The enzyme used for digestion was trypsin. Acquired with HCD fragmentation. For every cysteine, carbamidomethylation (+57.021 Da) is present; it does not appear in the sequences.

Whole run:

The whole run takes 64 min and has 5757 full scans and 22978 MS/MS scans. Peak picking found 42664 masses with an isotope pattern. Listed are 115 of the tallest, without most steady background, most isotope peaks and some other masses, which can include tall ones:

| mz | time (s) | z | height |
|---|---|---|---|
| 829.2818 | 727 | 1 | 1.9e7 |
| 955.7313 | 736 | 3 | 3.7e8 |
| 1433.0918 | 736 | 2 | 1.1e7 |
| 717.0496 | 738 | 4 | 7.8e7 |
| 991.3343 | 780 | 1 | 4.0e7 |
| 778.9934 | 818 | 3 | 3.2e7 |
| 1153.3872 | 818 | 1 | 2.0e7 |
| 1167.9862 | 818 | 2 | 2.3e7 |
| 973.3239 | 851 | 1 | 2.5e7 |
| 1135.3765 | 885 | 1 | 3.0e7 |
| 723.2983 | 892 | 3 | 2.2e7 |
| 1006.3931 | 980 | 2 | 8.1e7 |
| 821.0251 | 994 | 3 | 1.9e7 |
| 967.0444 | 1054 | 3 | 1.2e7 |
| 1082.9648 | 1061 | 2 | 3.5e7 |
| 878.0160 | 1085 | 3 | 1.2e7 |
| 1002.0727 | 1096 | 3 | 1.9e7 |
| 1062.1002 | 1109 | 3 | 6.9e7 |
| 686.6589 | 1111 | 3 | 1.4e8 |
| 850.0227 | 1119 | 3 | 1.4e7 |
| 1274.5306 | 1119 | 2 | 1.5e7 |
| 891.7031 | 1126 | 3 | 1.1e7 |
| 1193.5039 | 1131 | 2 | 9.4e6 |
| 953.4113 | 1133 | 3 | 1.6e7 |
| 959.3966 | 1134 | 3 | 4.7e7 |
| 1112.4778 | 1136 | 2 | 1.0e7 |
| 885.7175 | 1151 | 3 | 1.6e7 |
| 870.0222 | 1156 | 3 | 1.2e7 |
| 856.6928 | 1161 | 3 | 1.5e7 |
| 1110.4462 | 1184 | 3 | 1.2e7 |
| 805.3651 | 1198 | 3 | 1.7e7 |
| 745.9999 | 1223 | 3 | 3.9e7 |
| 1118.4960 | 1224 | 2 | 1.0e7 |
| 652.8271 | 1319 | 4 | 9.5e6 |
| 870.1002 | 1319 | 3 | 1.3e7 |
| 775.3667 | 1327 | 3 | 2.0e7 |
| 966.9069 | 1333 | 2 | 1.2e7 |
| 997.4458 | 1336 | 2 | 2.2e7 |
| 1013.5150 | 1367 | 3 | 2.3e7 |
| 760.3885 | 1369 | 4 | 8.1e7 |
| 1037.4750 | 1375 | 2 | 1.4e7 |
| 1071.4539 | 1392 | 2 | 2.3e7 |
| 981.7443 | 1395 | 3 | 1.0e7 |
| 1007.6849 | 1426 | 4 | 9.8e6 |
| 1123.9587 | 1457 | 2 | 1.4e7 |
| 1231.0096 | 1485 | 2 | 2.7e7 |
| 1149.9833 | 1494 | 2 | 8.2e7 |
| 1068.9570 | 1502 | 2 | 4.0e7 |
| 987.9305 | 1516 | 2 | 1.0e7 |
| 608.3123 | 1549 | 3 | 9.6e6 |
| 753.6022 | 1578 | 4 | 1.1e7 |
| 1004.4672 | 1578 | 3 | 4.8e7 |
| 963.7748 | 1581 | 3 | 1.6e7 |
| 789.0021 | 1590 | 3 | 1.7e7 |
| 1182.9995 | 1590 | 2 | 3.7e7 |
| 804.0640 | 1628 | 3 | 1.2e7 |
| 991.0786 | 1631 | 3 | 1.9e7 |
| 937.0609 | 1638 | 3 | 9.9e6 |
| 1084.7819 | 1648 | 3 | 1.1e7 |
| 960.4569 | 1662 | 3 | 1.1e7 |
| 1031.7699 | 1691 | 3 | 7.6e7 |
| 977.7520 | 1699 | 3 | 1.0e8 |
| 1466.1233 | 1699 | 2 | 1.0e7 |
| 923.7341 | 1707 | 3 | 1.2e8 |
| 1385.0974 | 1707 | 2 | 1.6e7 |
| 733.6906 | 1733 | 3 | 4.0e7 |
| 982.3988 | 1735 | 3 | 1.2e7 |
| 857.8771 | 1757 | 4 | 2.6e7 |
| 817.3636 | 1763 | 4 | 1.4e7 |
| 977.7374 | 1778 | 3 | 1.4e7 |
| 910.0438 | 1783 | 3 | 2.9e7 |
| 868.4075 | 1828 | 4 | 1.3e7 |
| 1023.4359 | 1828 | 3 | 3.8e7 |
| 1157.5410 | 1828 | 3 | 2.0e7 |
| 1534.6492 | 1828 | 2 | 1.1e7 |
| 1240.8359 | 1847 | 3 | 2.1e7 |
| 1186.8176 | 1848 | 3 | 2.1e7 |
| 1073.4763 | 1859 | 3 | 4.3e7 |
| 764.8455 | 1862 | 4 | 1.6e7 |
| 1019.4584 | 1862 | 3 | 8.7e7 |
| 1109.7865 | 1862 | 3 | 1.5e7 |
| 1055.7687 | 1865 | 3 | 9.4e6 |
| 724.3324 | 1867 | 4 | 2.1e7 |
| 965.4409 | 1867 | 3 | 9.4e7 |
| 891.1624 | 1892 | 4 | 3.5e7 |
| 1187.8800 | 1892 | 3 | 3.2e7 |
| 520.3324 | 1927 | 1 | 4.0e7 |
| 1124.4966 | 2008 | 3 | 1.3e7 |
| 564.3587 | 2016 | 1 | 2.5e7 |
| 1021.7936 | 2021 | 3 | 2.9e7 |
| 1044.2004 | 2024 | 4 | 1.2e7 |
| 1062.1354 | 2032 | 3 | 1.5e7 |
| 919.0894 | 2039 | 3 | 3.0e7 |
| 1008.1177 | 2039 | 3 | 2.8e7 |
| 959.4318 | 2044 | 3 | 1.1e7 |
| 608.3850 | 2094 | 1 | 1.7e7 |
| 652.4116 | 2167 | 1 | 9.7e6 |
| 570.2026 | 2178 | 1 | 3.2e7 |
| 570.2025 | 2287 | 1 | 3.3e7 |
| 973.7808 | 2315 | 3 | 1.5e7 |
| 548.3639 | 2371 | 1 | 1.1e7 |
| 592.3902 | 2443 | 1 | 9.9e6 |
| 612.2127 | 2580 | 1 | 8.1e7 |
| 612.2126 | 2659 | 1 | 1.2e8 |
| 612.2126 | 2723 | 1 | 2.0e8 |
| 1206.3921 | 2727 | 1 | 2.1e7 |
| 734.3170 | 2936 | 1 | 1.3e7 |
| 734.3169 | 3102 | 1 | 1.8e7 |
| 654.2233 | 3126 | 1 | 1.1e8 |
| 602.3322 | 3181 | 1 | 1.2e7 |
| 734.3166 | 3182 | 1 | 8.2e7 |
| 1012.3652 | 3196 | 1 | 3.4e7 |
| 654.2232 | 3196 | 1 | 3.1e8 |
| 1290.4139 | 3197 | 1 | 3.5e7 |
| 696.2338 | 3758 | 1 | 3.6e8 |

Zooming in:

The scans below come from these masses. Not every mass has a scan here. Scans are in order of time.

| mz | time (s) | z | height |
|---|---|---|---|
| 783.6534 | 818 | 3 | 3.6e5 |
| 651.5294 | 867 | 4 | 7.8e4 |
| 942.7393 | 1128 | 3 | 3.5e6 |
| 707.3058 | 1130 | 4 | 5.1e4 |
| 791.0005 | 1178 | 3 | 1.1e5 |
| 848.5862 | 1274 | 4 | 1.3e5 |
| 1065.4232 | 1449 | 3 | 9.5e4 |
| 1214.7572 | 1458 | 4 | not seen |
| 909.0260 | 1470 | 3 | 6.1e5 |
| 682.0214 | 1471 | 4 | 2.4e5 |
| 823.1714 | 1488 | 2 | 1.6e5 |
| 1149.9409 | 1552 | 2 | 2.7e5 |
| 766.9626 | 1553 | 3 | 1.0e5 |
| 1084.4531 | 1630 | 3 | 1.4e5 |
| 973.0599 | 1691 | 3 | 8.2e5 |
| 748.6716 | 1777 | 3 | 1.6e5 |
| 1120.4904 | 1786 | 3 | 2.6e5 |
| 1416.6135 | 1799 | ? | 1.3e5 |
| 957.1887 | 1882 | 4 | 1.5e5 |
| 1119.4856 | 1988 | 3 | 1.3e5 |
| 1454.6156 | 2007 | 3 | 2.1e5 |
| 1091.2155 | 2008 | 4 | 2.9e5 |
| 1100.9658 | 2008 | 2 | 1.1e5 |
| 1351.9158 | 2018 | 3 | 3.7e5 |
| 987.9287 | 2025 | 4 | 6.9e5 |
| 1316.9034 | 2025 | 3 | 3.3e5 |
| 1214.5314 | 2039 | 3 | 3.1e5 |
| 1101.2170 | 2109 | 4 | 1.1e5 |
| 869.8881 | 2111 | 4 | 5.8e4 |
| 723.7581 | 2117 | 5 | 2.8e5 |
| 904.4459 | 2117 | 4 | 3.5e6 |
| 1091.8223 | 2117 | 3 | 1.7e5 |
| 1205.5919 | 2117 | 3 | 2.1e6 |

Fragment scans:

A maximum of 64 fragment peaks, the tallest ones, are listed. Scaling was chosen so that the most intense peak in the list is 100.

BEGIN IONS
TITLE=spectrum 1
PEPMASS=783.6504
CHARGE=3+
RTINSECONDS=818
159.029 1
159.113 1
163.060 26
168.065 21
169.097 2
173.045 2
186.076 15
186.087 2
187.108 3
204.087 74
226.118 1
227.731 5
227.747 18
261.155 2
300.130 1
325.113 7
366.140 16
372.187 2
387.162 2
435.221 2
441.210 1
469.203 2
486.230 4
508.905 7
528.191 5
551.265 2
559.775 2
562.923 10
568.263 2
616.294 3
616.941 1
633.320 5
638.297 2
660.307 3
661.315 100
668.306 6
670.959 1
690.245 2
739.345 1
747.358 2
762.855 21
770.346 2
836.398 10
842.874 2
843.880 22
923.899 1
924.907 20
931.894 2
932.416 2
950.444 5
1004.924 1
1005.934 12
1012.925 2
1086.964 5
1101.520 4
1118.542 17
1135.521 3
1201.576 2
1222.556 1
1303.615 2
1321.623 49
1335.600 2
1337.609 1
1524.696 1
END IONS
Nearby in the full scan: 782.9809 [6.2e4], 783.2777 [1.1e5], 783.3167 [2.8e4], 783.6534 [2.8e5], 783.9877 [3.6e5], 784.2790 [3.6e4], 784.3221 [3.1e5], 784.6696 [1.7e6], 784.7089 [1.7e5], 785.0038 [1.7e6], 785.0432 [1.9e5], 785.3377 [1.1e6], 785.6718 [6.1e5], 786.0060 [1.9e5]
Annotated peaks: b2 = 186.087; b3 = 300.130; b5 = 486.230; b5-NH3 = 469.203; oxonium HexNAc-2H2O = 168.065; oxonium HexNAc-H2O = 186.076; oxonium HexNAc = 204.087; oxonium HexHexNAc = 366.140; oxonium Hex2HexNAc = 528.191; Y3(2+) = 931.894; Y4(2+) = 1012.925
Sequence: GQN[+1054.3700]VSMFCSHK (90%)

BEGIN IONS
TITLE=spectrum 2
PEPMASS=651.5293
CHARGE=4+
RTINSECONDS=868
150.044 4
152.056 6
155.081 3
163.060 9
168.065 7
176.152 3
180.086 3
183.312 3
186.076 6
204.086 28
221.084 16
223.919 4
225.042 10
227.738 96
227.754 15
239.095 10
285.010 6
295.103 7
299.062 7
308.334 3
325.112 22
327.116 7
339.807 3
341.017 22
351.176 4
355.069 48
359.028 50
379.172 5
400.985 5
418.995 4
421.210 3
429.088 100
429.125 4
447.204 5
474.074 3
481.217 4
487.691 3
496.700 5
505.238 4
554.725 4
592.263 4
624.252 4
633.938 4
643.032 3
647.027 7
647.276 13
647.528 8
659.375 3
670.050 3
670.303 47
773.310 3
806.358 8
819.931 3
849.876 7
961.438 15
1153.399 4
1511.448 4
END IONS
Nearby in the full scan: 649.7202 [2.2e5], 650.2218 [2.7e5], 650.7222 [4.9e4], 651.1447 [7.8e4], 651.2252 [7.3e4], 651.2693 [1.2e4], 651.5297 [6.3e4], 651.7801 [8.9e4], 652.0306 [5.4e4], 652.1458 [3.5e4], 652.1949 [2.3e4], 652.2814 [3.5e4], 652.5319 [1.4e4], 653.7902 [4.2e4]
Annotated peaks: y5 = 505.238; y6 = 592.263; y10 = 961.438; y10(2+) = 481.217; y14(2+) = 670.303; y14(3+) = 447.204; y17(2+) = 806.358; y18(2+) = 849.876; y20(3+) = 633.938; b2 = 155.081; b10-H2O = 773.310; p-H2O(4+) = 647.027; p-NH3(4+) = 647.276; p-NH3(4+) 13C = 647.528
Sequence: PGSGSSSGSSNSGSQPGSHPGSQSGSGER (90%)

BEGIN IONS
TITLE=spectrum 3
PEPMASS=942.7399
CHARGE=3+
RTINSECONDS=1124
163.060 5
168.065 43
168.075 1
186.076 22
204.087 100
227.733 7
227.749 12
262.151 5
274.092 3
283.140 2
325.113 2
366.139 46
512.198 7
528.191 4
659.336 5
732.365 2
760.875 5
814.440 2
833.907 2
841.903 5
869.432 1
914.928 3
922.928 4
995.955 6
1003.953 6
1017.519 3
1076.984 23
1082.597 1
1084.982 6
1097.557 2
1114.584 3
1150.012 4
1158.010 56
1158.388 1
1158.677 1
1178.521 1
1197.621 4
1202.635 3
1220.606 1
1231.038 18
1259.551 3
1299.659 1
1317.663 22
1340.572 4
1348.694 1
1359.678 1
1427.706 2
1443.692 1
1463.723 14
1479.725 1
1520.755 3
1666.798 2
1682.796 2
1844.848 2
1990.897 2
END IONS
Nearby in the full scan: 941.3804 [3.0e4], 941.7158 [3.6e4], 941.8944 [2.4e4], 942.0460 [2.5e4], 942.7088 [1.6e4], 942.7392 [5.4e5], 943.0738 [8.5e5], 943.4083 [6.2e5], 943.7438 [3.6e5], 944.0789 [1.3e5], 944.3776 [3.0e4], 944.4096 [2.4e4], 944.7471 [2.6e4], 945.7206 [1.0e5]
Annotated peaks: y2 = 262.151; y7 = 814.440; b3-H2O = 283.140; oxonium HexNAc-2H2O = 168.065; oxonium HexNAc-H2O = 186.076; oxonium HexNAc = 204.087; oxonium HexHexNAc = 366.139; oxonium HexHexNAcFuc = 512.198; oxonium Hex2HexNAc = 528.191; Y1(2+) = 659.336; Y1+Fuc(2+) = 732.365; Y2(2+) = 760.875; Y2+Fuc(2+) = 833.907; Y3(2+) = 841.903; Y4(2+) = 922.928; Y5(2+) = 1003.953; Y0 = 1114.584; Y1 = 1317.663; Y1+Fuc = 1463.723; Y2 = 1520.755; Y2+Fuc = 1666.798; Y3 = 1682.796; Y4 = 1844.848
Sequence: DGKPLLNDSR carrying about 1712 Da of N-glycan of unsettled composition (90%)

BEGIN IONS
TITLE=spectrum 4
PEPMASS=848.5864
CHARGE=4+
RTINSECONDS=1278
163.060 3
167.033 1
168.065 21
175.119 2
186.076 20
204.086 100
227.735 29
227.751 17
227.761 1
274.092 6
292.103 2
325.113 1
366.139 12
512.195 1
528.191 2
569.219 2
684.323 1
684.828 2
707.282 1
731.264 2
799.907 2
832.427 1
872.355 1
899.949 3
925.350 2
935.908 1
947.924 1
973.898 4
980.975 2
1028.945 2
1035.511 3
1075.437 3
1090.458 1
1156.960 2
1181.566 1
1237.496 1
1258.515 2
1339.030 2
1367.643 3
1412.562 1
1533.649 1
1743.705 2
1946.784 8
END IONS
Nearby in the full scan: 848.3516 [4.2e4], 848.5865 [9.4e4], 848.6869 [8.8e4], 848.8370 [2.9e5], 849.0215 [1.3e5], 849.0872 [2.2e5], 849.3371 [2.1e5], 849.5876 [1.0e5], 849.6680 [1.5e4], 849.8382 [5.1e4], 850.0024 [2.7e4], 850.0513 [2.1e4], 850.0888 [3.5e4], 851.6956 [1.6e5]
Annotated peaks: y1 = 175.119; y6 = 707.282; y8 = 925.350; oxonium HexNAc-2H2O = 168.065; oxonium HexNAc-H2O = 186.076; oxonium HexNAc = 204.086; oxonium HexHexNAc = 366.139; oxonium HexHexNAcFuc = 512.195; oxonium Hex2HexNAc = 528.191; Y0(2+) = 872.355; Y1(2+) = 973.898; Y2(2+) = 1075.437; Y4(2+) = 1237.496; Y0 = 1743.705; Y1 = 1946.784
Sequence: LTSCATNASMCGDEAR carrying about 1648 Da of N-glycan of unsettled composition (90%)

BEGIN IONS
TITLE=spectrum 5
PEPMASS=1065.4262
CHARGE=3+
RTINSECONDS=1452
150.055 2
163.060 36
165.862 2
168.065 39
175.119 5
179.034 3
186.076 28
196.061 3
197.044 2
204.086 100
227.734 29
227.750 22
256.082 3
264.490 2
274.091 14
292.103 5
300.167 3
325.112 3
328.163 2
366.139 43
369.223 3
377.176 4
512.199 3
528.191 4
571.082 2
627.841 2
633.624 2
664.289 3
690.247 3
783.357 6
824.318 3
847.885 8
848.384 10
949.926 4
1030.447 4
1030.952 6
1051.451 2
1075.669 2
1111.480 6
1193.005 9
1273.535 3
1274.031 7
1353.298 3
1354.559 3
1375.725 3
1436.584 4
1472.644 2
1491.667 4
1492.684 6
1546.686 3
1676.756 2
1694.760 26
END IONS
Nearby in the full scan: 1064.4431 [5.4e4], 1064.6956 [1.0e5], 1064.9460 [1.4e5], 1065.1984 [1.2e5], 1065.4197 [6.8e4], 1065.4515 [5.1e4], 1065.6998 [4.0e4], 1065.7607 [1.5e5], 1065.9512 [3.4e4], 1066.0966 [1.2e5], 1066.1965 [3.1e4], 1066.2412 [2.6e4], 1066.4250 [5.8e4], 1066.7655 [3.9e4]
Annotated peaks: y1 = 175.119; y3 = 377.176; y6 = 664.289; y7 = 824.318; y9 = 1051.451; b4 = 328.163; a4 = 300.167; oxonium HexNAc-2H2O = 168.065; oxonium HexNAc-H2O = 186.076; oxonium HexNAc = 204.086; oxonium HexHexNAc = 366.139; oxonium Hex2HexNAc = 528.191; Y1(2+) = 847.885; Y3(2+) = 1030.447; Y4(2+) = 1111.480; Y0 = 1491.667; Y1 = 1694.760; Y1(2+) 13C = 848.384; Y3(2+) 13C = 1030.952
Sequence: GGNVLLNCSAESDR, glycosylated (about 1703 Da of glycan, composition uncertain) (90%)

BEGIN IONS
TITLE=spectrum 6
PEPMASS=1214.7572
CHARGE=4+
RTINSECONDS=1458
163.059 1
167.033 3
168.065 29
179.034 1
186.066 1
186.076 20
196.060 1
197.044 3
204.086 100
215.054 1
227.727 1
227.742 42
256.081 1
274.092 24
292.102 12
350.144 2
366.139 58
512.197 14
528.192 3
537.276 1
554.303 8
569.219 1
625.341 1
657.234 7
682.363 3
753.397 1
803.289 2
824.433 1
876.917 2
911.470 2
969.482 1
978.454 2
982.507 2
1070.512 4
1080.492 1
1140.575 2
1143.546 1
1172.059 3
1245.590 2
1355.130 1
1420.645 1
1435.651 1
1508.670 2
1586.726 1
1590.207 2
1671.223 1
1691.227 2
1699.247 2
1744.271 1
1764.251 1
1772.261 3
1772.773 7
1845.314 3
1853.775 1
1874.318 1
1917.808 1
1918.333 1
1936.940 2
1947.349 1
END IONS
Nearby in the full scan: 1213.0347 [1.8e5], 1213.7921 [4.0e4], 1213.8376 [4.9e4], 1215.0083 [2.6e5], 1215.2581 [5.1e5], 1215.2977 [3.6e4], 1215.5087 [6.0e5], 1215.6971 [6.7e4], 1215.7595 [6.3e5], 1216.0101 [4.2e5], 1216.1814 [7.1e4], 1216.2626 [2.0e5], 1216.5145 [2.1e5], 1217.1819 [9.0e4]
Annotated peaks: y5 = 554.303; y6 = 625.341; y7 = 682.363; y8 = 753.397; y9 = 824.433; y10 = 911.470; y11 = 982.507; y13 = 1140.575; y20(2+) = 876.917; y5-NH3 = 537.276; oxonium HexNAc-2H2O = 168.065; oxonium HexNAc-H2O = 186.076; oxonium HexNAc = 204.086; oxonium NeuAc-H2O = 274.092; oxonium NeuAc = 292.102; oxonium HexHexNAc = 366.139; oxonium HexHexNAcFuc = 512.197; oxonium Hex2HexNAc = 528.192; oxonium HexHexNAcNeuAc = 657.234; Y1(2+) = 1070.512; Y1+Fuc(2+) = 1143.546; Y2(2+) = 1172.059; Y0 = 1936.940
Sequence: ALPGGTDN[+2919.0419]ASAASAAGAPGPQR (90%)

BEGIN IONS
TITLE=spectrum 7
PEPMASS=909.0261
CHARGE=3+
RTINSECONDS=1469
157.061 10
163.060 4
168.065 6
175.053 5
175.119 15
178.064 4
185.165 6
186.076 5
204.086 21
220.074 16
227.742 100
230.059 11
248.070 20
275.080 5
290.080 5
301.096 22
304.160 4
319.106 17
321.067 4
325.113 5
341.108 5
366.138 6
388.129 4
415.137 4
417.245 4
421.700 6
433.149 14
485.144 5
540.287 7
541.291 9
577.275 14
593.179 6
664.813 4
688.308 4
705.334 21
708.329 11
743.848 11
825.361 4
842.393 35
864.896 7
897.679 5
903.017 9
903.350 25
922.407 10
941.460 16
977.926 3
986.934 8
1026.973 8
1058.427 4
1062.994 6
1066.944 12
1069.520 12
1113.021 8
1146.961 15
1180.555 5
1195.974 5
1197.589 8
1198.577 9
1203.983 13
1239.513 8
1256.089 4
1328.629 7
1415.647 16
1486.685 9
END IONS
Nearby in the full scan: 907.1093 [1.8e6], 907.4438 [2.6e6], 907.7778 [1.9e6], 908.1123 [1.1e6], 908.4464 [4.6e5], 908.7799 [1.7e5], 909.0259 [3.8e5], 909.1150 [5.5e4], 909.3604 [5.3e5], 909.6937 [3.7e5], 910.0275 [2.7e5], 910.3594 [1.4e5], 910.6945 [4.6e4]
Annotated peaks: y1 = 175.119; y2 = 304.160; y3 = 417.245; y4 = 577.275; y5 = 705.334; y6 = 842.393; y6(2+) = 421.700; y7 = 941.460; y8 = 1069.520; y10 = 1328.629; y10(2+) = 664.813; y11 = 1415.647; y11(2+) = 708.329; y12 = 1486.685; y12(2+) = 743.848; y14(2+) = 864.896; y15(2+) = 922.407; y16(2+) = 986.934; y17(2+) = 1066.944; y18(2+) = 1146.961; y19(2+) = 1203.983; y20(2+) = 1239.513; b2 = 248.070; b3 = 319.106; b4 = 433.149; b5 = 593.179; y5-NH3 = 688.308; y6-NH3 = 825.361; y9-NH3 = 1180.555; y16-H2O(2+) = 977.926; y17-NH3(2+) = 1058.427; b2-H2O = 230.059; b3-H2O = 301.096; b4-H2O = 415.137; a2 = 220.074; p-H2O(3+) = 903.017; p-NH3(3+) = 903.350; int. NC = 275.080; int. CE = 290.080; int. CC = 321.067
Sequence: CSANCCEDNQASMQQVHQCIER (99%)

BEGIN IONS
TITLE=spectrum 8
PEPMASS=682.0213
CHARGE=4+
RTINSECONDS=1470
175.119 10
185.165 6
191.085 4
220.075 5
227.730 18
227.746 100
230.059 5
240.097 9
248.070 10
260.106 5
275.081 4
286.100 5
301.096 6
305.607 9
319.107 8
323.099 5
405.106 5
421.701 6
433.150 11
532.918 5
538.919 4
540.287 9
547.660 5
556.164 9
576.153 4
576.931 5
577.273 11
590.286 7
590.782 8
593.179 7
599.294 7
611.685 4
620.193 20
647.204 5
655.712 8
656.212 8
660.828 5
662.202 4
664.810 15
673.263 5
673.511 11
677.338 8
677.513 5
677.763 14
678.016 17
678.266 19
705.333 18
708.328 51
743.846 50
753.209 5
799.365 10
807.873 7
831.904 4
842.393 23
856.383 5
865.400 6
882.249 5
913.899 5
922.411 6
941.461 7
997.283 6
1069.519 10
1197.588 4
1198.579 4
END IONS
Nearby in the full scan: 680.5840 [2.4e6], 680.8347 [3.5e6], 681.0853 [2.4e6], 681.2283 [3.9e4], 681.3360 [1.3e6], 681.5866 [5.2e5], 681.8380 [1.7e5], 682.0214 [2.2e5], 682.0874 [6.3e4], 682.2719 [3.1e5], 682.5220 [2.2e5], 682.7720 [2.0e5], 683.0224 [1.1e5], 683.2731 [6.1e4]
Same neutral mass as scan 7, in a different charge state and at about the same time. Shared peaks include that scan's y6, y6(2+), y7, y8, y10(2+), y11(2+), y12(2+) and y15(2+).
Annotated peaks: y1 = 175.119; y4 = 577.273; y5 = 705.333; y6 = 842.393; y6(2+) = 421.701; y7 = 941.461; y8 = 1069.519; y9 = 1197.588; y9(2+) = 599.294; y10(2+) = 664.810; y11(2+) = 708.328; y12(2+) = 743.846; y13(2+) = 807.873; y13(3+) = 538.919; y14(3+) = 576.931; y15(2+) = 922.411; b2 = 248.070; b3 = 319.107; b4 = 433.150; b5 = 593.179; b6 = 753.209; b7 = 882.249; b8 = 997.283; y9-H2O(2+) = 590.286; y9-NH3(2+) = 590.782; y13-NH3(2+) = 799.365; y14-NH3(2+) = 856.383; y15-NH3(2+) = 913.899; b2-H2O = 230.059; b3-H2O = 301.096; b5-NH3 = 576.153; a2 = 220.075; p-H2O(4+) = 677.513; p-NH3(4+) = 677.763; int. MQ = 260.106; int. NC = 275.081; int. CED = 405.106; p-NH3(4+) 13C = 678.016; p-NH3(4+) 13C2 = 678.266
Sequence: CSANCCEDNQASMQQVHQCIER (99%)

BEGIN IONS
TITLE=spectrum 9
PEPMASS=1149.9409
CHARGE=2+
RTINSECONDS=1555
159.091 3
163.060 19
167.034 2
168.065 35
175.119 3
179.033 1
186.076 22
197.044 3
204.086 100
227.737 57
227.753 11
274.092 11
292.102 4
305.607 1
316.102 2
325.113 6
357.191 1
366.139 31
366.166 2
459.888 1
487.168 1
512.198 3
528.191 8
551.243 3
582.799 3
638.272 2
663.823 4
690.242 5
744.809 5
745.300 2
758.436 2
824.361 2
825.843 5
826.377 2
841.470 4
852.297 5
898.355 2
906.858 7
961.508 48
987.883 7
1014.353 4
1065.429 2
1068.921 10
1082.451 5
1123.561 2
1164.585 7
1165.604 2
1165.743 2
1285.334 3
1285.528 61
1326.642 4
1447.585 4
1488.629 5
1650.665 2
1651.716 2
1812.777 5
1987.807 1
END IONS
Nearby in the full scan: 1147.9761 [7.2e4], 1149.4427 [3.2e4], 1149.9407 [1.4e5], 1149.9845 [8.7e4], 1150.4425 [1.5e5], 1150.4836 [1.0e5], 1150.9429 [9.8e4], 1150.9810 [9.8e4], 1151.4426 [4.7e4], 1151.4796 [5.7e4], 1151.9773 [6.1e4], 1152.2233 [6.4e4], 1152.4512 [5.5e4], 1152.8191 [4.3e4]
Annotated peaks: y1 = 175.119; y5 = 551.243; y6 = 638.272; y7 = 824.361; oxonium HexNAc-2H2O = 168.065; oxonium HexNAc-H2O = 186.076; oxonium HexNAc = 204.086; oxonium HexHexNAc = 366.139; oxonium Hex2HexNAc = 528.191; Y2(2+) = 744.809; Y3(2+) = 825.843; Y4(2+) = 906.858; Y5(2+) = 987.883; Y0 = 1082.451; Y1 = 1285.528; Y2 = 1488.629; Y3 = 1650.665; immonium W = 159.091
Sequence: SGNWSGMMGR plus an N-glycan near 1216 Da; its composition is open (90%)

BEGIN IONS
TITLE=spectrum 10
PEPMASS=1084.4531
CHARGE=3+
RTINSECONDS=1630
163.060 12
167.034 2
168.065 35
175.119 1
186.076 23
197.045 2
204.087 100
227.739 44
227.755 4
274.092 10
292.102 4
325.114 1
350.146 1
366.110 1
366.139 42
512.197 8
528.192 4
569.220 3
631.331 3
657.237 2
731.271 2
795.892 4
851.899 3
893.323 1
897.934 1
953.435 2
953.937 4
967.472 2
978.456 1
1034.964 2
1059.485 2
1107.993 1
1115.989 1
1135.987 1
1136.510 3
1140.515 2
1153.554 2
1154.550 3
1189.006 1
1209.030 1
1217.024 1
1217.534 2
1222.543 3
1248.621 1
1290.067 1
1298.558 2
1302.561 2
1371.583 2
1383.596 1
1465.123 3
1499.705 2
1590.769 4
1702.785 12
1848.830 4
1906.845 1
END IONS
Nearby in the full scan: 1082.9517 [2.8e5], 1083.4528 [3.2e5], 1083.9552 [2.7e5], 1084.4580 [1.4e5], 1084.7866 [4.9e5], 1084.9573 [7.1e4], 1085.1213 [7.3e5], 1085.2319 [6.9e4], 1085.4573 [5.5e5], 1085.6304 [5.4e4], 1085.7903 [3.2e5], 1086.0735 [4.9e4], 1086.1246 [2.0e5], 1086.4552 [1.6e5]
Annotated peaks: no ion series assigned
Sequence: unassigned

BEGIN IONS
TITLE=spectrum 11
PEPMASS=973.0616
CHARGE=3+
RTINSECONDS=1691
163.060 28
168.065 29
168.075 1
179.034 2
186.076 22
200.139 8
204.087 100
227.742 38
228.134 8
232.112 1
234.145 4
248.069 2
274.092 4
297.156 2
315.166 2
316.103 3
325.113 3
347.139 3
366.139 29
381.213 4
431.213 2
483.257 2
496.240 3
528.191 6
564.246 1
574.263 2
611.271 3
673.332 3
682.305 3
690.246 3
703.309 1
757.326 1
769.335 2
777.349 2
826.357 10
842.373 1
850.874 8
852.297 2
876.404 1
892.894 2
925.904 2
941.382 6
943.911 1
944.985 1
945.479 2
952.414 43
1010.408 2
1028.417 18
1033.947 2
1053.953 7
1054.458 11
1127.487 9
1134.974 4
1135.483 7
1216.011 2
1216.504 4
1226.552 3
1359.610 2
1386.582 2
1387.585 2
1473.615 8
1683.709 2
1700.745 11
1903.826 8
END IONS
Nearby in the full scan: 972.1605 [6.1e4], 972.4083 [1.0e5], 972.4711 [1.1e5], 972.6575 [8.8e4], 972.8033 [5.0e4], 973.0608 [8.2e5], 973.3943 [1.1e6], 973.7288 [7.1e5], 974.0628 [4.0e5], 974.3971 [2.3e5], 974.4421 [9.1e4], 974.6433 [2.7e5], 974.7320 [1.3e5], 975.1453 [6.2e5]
Annotated peaks: y2 = 234.145; y3 = 381.213; y4 = 496.240; y5 = 611.271; y6 = 682.305; y7 = 769.335; y8 = 826.357; y9 = 941.382; y10 = 1028.417; y11 = 1127.487; y11(2+) = 564.246; y12 = 1226.552; y13 = 1386.582; y14 = 1473.615; b2 = 228.134; b3 = 315.166; b5 = 574.263; b6 = 673.332; y10-H2O = 1010.408; b3-H2O = 297.156; a2 = 200.139; oxonium HexNAc-2H2O = 168.065; oxonium HexNAc-H2O = 186.076; oxonium HexNAc = 204.087; oxonium HexHexNAc = 366.139; oxonium Hex2HexNAc = 528.191; Y0(2+) = 850.874; Y1(2+) = 952.414; Y2(2+) = 1053.953; Y3(2+) = 1134.974; Y4(2+) = 1216.011; Y0 = 1700.745; Y1 = 1903.826; int. SC = 248.069; int. SCV = 347.139; Y2(2+) 13C = 1054.458; Y3(2+) 13C = 1135.483; Y4(2+) 13C = 1216.504; y13 13C = 1387.585
Sequence: N[+1216.4229]ISCVVSDGSADDFSK (90%)

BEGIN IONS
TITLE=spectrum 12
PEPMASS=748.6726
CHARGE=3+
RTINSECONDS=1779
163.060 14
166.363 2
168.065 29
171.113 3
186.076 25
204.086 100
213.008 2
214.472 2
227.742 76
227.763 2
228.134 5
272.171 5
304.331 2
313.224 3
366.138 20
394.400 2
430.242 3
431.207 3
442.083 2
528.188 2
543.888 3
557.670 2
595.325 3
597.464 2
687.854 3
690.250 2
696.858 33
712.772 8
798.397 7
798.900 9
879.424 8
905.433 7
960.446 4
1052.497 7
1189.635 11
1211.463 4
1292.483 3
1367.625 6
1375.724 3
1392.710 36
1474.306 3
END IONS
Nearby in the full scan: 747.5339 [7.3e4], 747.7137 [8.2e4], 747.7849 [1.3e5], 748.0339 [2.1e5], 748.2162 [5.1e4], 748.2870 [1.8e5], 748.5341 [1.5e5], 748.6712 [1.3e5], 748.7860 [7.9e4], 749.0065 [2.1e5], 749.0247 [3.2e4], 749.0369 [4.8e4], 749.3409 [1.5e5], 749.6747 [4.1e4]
Annotated peaks: no ion series assigned
Sequence: unknown

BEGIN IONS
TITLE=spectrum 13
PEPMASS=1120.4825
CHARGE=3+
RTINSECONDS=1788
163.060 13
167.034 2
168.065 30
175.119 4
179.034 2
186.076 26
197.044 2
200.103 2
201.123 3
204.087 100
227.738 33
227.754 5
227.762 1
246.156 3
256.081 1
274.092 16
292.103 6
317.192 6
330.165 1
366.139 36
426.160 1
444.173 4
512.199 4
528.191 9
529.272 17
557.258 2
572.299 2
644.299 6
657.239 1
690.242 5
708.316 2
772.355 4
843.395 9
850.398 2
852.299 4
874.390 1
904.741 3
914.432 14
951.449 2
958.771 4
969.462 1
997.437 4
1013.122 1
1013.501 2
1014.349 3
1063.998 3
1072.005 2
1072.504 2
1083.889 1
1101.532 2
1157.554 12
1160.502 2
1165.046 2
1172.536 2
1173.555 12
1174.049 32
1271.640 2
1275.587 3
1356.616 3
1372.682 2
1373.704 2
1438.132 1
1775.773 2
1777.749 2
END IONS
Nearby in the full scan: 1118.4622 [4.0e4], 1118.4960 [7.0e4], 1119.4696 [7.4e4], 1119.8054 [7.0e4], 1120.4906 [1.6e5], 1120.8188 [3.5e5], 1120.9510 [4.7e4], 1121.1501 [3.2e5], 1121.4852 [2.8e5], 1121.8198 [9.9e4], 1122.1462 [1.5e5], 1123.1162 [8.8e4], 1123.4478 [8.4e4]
Annotated peaks: y1 = 175.119; y2 = 246.156; y3 = 317.192; y5 = 529.272; y6 = 644.299; y8 = 843.395; y9 = 914.432; y10 = 1013.501; y12 = 1157.554; b4 = 444.173; b5 = 557.258; b7 = 772.355; b4-H2O = 426.160; oxonium HexNAc-2H2O = 168.065; oxonium HexNAc-H2O = 186.076; oxonium HexNAc = 204.087; oxonium HexHexNAc = 366.139; oxonium Hex2HexNAc = 528.191; Y2(3+) = 850.398; Y1(2+) = 1173.555; int. AQ = 200.103; Y1(2+) 13C = 1174.049
Sequence: EDAQINTTIGSVAAQDPDAAR, glycosylated (about 1216 Da of glycan, composition uncertain) (90%)

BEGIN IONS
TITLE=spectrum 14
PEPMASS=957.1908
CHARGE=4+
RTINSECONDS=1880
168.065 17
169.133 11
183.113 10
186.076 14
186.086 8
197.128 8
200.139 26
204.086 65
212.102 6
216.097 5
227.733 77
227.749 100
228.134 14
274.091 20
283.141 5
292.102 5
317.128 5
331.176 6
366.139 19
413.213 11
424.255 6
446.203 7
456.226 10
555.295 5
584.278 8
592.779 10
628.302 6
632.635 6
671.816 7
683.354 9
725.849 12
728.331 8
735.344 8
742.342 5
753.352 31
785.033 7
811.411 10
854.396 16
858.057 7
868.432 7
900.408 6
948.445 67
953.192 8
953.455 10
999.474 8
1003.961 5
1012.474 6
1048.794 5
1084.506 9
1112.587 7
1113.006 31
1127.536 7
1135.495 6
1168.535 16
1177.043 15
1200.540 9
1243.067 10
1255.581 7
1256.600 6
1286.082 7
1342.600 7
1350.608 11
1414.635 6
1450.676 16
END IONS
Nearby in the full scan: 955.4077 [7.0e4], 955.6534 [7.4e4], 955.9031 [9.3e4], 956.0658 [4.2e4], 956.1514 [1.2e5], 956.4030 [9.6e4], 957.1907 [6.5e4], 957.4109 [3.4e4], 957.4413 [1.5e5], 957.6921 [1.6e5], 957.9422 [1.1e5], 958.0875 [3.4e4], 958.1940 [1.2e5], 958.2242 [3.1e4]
Annotated peaks: y3 = 413.213; y6 = 753.352; y7 = 854.396; y8 = 953.455; y13 = 1450.676; y13(2+) = 725.849; y18(2+) = 948.445; y18(3+) = 632.635; y19(2+) = 1012.474; y21(2+) = 1084.506; y22(2+) = 1113.006; y22(3+) = 742.342; y23(2+) = 1177.043; y23(3+) = 785.033; y25(2+) = 1286.082; y27(3+) = 900.408; b2 = 228.134; b4 = 424.255; b5 = 555.295; b6 = 683.354; b8 = 811.411; b9 = 868.432; b10 = 999.474; b11 = 1127.536; b13 = 1255.581; y6-H2O = 735.344; y19-NH3(2+) = 1003.961; y23-NH3(2+) = 1168.535; a2 = 200.139; int. VP-CO = 169.133; int. QG = 186.086; int. VP = 197.128; int. PGG = 212.102; int. SQ = 216.097; int. QPG = 283.141; int. MQG = 317.128; int. PGGFS = 446.203; int. PVMQ = 456.226
Sequence: QVPVMQGAGMQGASMQGGSQPGGFSPGQSQVTPQDHEK (95%)

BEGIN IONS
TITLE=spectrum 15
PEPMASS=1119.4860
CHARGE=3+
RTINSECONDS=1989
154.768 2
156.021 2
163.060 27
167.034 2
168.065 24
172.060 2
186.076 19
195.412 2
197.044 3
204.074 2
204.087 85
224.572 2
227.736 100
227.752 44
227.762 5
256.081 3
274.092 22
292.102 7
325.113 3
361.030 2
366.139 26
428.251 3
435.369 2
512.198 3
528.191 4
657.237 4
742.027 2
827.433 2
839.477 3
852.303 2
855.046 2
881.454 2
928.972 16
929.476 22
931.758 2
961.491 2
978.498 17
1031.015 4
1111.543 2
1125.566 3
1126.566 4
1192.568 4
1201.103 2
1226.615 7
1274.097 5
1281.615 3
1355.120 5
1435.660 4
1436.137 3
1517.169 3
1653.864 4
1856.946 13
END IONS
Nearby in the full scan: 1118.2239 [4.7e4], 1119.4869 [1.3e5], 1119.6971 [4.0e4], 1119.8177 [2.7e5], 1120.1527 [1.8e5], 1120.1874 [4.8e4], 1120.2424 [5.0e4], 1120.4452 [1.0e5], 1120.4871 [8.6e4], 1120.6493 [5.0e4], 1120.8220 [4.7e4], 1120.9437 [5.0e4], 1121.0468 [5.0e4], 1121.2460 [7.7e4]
Annotated peaks: y8 = 881.454; y9 = 978.498; y10 = 1125.566; y11 = 1226.615; b4 = 428.251; oxonium HexNAc-2H2O = 168.065; oxonium HexNAc-H2O = 186.076; oxonium HexNAc = 204.087; oxonium HexHexNAc = 366.139; oxonium Hex2HexNAc = 528.191; Y0(2+) = 827.433; Y1(2+) = 928.972; Y3(2+) = 1111.543; Y4(2+) = 1192.568; Y0 = 1653.864; Y1 = 1856.946; Y1(2+) 13C = 929.476; y10 13C = 1126.566
Sequence: LTNVTFPTGQVSSFR, glycosylated (about 1703 Da of glycan, composition uncertain) (90%)

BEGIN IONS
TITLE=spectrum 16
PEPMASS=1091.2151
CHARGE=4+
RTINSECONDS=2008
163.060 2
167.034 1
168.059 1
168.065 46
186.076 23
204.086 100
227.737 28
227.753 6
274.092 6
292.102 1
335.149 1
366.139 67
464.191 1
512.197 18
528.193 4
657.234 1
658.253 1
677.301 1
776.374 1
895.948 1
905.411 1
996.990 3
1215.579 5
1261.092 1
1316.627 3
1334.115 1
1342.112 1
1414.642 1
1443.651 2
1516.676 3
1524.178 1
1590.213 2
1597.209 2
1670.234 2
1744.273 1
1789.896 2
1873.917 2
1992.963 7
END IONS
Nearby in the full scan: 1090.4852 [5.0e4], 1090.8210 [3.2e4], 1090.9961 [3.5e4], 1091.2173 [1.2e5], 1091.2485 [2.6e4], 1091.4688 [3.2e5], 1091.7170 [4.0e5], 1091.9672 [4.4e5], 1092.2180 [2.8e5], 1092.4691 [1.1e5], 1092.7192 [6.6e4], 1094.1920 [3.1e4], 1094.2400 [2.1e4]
Annotated peaks: y2 = 335.149; y3 = 464.191; y5 = 677.301; y6 = 776.374; y7 = 905.411; y10 = 1215.579; y11 = 1316.627; oxonium HexNAc-2H2O = 168.065; oxonium HexNAc-H2O = 186.076; oxonium HexNAc = 204.086; oxonium NeuAc-H2O = 274.092; oxonium NeuAc = 292.102; oxonium HexHexNAc = 366.139; oxonium HexHexNAcFuc = 512.197; oxonium Hex2HexNAc = 528.193; oxonium HexHexNAcNeuAc = 657.234; Y1(2+) = 996.990; Y0 = 1789.896; Y1 = 1992.963
Sequence: FLNVTPNVEVNVECR with an N-glycan of about 2571 Da, composition not settled, taking the precursor as the M+1 isotope peak (90%)

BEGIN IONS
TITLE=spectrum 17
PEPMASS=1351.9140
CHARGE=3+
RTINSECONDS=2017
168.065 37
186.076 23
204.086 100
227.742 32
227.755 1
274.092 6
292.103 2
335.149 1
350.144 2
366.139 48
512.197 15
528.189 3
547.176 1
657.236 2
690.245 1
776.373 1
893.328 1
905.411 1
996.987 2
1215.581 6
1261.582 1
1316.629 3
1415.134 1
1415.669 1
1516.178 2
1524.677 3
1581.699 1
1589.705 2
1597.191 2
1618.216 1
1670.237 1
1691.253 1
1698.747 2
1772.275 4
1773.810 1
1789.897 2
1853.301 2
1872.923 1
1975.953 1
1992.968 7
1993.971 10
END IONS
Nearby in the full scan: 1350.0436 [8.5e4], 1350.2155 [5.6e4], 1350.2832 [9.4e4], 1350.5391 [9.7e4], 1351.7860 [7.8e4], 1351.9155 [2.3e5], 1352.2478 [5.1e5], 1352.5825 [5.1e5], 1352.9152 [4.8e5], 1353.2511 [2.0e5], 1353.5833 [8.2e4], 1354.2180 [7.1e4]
Annotated peaks: y2 = 335.149; y6 = 776.373; y7 = 905.411; y10 = 1215.581; y11 = 1316.629; oxonium HexNAc-2H2O = 168.065; oxonium HexNAc-H2O = 186.076; oxonium HexNAc = 204.086; oxonium NeuAc-H2O = 274.092; oxonium NeuAc = 292.103; oxonium HexHexNAc = 366.139; oxonium HexHexNAcFuc = 512.197; oxonium Hex2HexNAc = 528.189; oxonium HexHexNAcNeuAc = 657.236; Y1(2+) = 996.987; Y0 = 1789.897; Y1 = 1992.968; Y1 13C = 1993.971
Sequence: FLN[+2262.8143]VTPNVEVNVECR at M+1 (90%)

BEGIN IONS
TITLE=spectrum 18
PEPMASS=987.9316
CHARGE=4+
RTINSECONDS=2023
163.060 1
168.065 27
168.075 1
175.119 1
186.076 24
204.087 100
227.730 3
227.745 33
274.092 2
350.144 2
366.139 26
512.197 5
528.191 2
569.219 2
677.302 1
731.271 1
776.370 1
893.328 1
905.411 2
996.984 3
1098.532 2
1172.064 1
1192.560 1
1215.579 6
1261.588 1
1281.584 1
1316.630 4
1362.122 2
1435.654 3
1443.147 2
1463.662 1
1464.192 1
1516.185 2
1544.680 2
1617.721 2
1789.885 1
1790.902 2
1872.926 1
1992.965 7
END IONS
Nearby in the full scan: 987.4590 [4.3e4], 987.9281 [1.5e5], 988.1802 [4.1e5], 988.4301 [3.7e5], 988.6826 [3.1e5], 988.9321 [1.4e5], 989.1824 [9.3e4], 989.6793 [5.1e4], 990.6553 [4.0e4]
Annotated peaks: y1 = 175.119; y5 = 677.302; y6 = 776.370; y7 = 905.411; y10 = 1215.579; y11 = 1316.630; oxonium HexNAc-2H2O = 168.065; oxonium HexNAc-H2O = 186.076; oxonium HexNAc = 204.087; oxonium HexHexNAc = 366.139; oxonium HexHexNAcFuc = 512.197; oxonium Hex2HexNAc = 528.191; Y1(2+) = 996.984; Y2(2+) = 1098.532; Y0 = 1789.885; Y1 = 1992.965; Y0 13C = 1790.902
Sequence: FLNVTPNVEVNVECR, glycosylated (about 2159 Da of glycan, composition uncertain) (90%)

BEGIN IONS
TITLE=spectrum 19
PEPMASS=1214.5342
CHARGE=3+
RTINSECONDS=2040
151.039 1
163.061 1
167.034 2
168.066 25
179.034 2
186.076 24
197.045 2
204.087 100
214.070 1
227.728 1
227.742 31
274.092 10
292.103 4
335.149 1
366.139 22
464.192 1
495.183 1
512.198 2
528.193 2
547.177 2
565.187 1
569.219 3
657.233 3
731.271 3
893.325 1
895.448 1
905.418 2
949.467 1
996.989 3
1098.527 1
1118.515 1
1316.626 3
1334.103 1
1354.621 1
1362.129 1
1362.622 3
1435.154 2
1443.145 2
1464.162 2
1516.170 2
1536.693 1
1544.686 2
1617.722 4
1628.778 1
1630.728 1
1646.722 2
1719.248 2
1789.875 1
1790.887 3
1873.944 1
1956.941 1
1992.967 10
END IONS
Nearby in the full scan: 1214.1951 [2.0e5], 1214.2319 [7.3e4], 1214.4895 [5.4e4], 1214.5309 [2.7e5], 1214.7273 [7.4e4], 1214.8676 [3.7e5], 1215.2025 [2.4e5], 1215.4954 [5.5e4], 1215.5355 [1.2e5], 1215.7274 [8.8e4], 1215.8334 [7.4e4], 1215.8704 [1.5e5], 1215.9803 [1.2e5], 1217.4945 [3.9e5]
Annotated peaks: y2 = 335.149; y3 = 464.192; y7 = 905.418; y11 = 1316.626; oxonium HexNAc-2H2O = 168.066; oxonium HexNAc-H2O = 186.076; oxonium HexNAc = 204.087; oxonium HexHexNAc = 366.139; oxonium HexHexNAcFuc = 512.198; oxonium Hex2HexNAc = 528.193; Y0(2+) = 895.448; Y1(2+) = 996.989; Y2(2+) = 1098.527; Y0 = 1789.875; Y1 = 1992.967
Sequence: FLNVTPNVEVNVECR plus an N-glycan near 1851 Da; its composition is open, taking the precursor as the M+1 isotope peak (90%)

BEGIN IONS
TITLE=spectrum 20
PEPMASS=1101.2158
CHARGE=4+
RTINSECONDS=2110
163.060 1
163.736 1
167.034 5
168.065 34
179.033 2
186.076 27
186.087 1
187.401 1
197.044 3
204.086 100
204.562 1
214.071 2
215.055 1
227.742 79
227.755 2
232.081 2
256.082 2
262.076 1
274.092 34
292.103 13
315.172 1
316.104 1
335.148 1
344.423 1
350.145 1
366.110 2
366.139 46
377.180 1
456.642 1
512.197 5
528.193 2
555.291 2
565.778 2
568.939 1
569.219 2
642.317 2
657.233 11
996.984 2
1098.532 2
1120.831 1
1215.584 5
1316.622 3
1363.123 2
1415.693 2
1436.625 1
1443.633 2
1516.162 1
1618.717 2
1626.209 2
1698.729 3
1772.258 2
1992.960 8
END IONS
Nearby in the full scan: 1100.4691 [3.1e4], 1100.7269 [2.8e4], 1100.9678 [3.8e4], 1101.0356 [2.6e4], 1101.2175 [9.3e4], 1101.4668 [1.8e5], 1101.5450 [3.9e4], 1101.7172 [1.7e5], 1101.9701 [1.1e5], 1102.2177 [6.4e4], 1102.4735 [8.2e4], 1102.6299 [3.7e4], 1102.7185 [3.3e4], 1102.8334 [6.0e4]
Annotated peaks: y2 = 335.148; y10 = 1215.584; y11 = 1316.622; y12 = 1415.693; oxonium HexNAc-2H2O = 168.065; oxonium HexNAc-H2O = 186.076; oxonium HexNAc = 204.086; oxonium NeuAc-H2O = 274.092; oxonium NeuAc = 292.103; oxonium HexHexNAc = 366.139; oxonium HexHexNAcFuc = 512.197; oxonium Hex2HexNAc = 528.193; oxonium HexHexNAcNeuAc = 657.233; Y1(2+) = 996.984; Y2(2+) = 1098.532; Y1 = 1992.960
Sequence: FLNVTPNVEVNVECR, glycosylated (about 2612 Da of glycan, composition uncertain) (90%)

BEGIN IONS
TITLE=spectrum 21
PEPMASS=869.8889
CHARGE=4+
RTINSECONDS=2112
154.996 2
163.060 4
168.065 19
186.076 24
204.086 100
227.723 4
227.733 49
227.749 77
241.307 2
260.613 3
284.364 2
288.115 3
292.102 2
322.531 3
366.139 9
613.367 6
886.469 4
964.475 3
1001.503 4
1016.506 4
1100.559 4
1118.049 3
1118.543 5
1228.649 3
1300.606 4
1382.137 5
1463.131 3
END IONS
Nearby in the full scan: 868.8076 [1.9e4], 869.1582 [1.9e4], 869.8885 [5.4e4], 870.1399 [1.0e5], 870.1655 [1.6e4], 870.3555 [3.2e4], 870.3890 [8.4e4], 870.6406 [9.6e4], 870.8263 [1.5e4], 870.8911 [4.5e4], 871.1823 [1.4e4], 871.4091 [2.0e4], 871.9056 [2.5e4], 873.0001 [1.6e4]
Annotated peaks: y5 = 613.367; y7 = 886.469; y8 = 1001.503; y9 = 1100.559; y10 = 1228.649; oxonium HexNAc-2H2O = 168.065; oxonium HexNAc-H2O = 186.076; oxonium HexNAc = 204.086; oxonium HexHexNAc = 366.139; Y1(2+) = 1016.506; Y2(2+) = 1118.049; Y2(2+) 13C = 1118.543
Sequence: SGGNATLQVDSWPVIER, glycosylated (about 1648 Da of glycan, composition uncertain) (90%)

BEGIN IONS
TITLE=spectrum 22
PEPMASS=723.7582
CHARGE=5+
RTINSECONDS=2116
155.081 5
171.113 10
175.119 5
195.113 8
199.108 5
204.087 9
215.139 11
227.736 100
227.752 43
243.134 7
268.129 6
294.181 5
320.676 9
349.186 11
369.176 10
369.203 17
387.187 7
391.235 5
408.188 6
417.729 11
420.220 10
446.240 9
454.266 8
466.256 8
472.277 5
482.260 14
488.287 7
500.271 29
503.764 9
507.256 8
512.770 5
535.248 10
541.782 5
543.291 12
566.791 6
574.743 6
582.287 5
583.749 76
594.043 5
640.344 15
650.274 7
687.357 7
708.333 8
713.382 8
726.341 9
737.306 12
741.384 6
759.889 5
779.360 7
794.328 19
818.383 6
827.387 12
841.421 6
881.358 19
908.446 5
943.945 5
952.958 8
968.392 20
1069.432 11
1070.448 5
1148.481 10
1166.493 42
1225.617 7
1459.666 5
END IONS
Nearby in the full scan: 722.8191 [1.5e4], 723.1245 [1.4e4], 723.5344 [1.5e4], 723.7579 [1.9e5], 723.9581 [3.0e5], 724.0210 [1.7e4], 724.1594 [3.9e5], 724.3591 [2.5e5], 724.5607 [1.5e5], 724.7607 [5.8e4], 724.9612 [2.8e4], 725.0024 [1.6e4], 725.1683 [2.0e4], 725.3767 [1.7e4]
Annotated peaks: y1 = 175.119; y4 = 420.220; y5 = 535.248; y5(2+) = 268.129; y6 = 650.274; y7 = 737.306; y8 = 794.328; y9 = 881.358; y10 = 968.392; y11 = 1069.432; y12 = 1166.493; y12(2+) = 583.749; y15 = 1459.666; y17(2+) = 827.387; y20(2+) = 952.958; b2 = 243.134; b4 = 387.187; b5 = 500.271; b8 = 741.384; b14 = 1225.617; y12-H2O = 1148.481; y12-H2O(2+) = 574.743; y17-H2O(2+) = 818.383; y20-H2O(2+) = 943.945; b4-H2O = 369.176; b5-H2O = 482.260; a2 = 215.139; a5 = 472.277; a8 = 713.382; int. GP = 155.081; int. GL = 171.113; int. PP = 195.113; int. PT = 199.108; int. PPV = 294.181; int. GPPP = 349.186; int. PPPV = 391.235; int. PPPPG = 446.240; int. PPPPV = 488.287; int. PPPPPG = 543.291
Sequence: ELSGLPSGPSVGSGPPPPPPGPPPPPVPTSSGSDDSASR (90%)

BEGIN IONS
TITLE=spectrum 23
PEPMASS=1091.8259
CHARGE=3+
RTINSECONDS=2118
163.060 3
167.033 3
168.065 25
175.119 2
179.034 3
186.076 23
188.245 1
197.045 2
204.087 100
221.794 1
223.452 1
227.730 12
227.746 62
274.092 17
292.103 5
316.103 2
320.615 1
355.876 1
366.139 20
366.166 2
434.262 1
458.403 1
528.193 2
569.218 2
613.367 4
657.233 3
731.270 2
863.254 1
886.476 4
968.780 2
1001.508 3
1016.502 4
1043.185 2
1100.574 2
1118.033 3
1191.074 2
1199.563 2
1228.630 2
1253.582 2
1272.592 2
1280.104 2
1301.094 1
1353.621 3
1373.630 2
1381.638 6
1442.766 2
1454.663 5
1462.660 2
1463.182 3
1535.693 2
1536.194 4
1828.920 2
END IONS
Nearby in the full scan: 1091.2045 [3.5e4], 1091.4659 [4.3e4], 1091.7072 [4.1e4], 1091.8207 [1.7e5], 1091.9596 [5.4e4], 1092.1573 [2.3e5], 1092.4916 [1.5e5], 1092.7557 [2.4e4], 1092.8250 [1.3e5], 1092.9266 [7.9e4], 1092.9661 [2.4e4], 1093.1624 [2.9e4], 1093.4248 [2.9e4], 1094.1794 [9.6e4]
Annotated peaks: y1 = 175.119; y5 = 613.367; y7 = 886.476; y8 = 1001.508; y9 = 1100.574; y10 = 1228.630; y12 = 1442.766; oxonium HexNAc-2H2O = 168.065; oxonium HexNAc-H2O = 186.076; oxonium HexNAc = 204.087; oxonium HexHexNAc = 366.139; oxonium Hex2HexNAc = 528.193; Y1(2+) = 1016.502; Y2(2+) = 1118.033; Y2+Fuc(2+) = 1191.074; Y4(2+) = 1280.104; Y0 = 1828.920
Sequence: SGGNATLQVDSWPVIER plus an N-glycan near 1445 Da; its composition is open (90%)

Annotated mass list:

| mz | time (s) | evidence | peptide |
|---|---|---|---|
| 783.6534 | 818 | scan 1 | GQN[+1054.3700]VSMFCSHK |
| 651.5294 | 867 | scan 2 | PGSGSSSGSSNSGSQPGSHPGSQSGSGER |
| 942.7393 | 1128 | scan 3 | DGKPLLNDSR carrying about 1712 Da of N-glycan of unsettled composition |
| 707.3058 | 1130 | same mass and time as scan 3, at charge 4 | DGKPLLNDSR, glycosylated (about 1712 Da of glycan, composition uncertain) |
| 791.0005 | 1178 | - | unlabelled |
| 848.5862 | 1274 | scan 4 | LTSCATNASMCGDEAR plus an N-glycan near 1648 Da; its composition is open |
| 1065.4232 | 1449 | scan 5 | GGNVLLNCSAESDR plus an N-glycan near 1703 Da; its composition is open |
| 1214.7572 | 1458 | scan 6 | ALPGGTDN[+2919.0419]ASAASAAGAPGPQR |
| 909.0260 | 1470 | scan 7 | CSANCCEDNQASMQQVHQCIER |
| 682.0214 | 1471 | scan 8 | CSANCCEDNQASMQQVHQCIER |
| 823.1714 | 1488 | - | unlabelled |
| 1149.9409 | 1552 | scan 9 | SGNWSGMMGR with an N-glycan of about 1216 Da, composition not settled |
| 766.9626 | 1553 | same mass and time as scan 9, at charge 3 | SGNWSGMMGR, glycosylated (about 1216 Da of glycan, composition uncertain) |
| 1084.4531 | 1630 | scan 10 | unlabelled |
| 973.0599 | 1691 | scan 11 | N[+1216.4229]ISCVVSDGSADDFSK |
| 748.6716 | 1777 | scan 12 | unlabelled |
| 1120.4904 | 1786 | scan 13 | EDAQINTTIGSVAAQDPDAAR carrying about 1216 Da of N-glycan of unsettled composition |
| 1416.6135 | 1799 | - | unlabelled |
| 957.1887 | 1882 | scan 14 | QVPVMQGAGMQGASMQGGSQPGGFSPGQSQVTPQDHEK |
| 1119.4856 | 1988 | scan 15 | LTNVTFPTGQVSSFR plus an N-glycan near 1703 Da; its composition is open |
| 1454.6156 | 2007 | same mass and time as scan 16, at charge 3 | FLNVTPNVEVNVECR with an N-glycan of about 2571 Da, composition not settled, taking the precursor as the M+1 isotope peak |
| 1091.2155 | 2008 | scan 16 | FLNVTPNVEVNVECR plus an N-glycan near 2571 Da; its composition is open, taking the precursor as the M+1 isotope peak |
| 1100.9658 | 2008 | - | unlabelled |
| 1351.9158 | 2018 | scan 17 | FLN[+2262.8143]VTPNVEVNVECR at M+1 |
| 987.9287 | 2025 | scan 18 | FLNVTPNVEVNVECR plus an N-glycan near 2159 Da; its composition is open |
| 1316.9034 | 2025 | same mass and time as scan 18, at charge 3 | FLNVTPNVEVNVECR with an N-glycan of about 2159 Da, composition not settled |
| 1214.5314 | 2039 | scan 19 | FLNVTPNVEVNVECR plus an N-glycan near 1851 Da; its composition is open, taking the precursor as the M+1 isotope peak |
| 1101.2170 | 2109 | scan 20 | FLNVTPNVEVNVECR carrying about 2612 Da of N-glycan of unsettled composition |
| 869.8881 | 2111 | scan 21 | SGGNATLQVDSWPVIER plus an N-glycan near 1648 Da; its composition is open |
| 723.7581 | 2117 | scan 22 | ELSGLPSGPSVGSGPPPPPPGPPPPPVPTSSGSDDSASR |
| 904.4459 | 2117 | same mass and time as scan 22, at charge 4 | ELSGLPSGPSVGSGPPPPPPGPPPPPVPTSSGSDDSASR |
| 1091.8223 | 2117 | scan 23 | SGGNATLQVDSWPVIER with an N-glycan of about 1445 Da, composition not settled |
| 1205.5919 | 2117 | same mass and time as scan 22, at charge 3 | ELSGLPSGPSVGSGPPPPPPGPPPPPVPTSSGSDDSASR |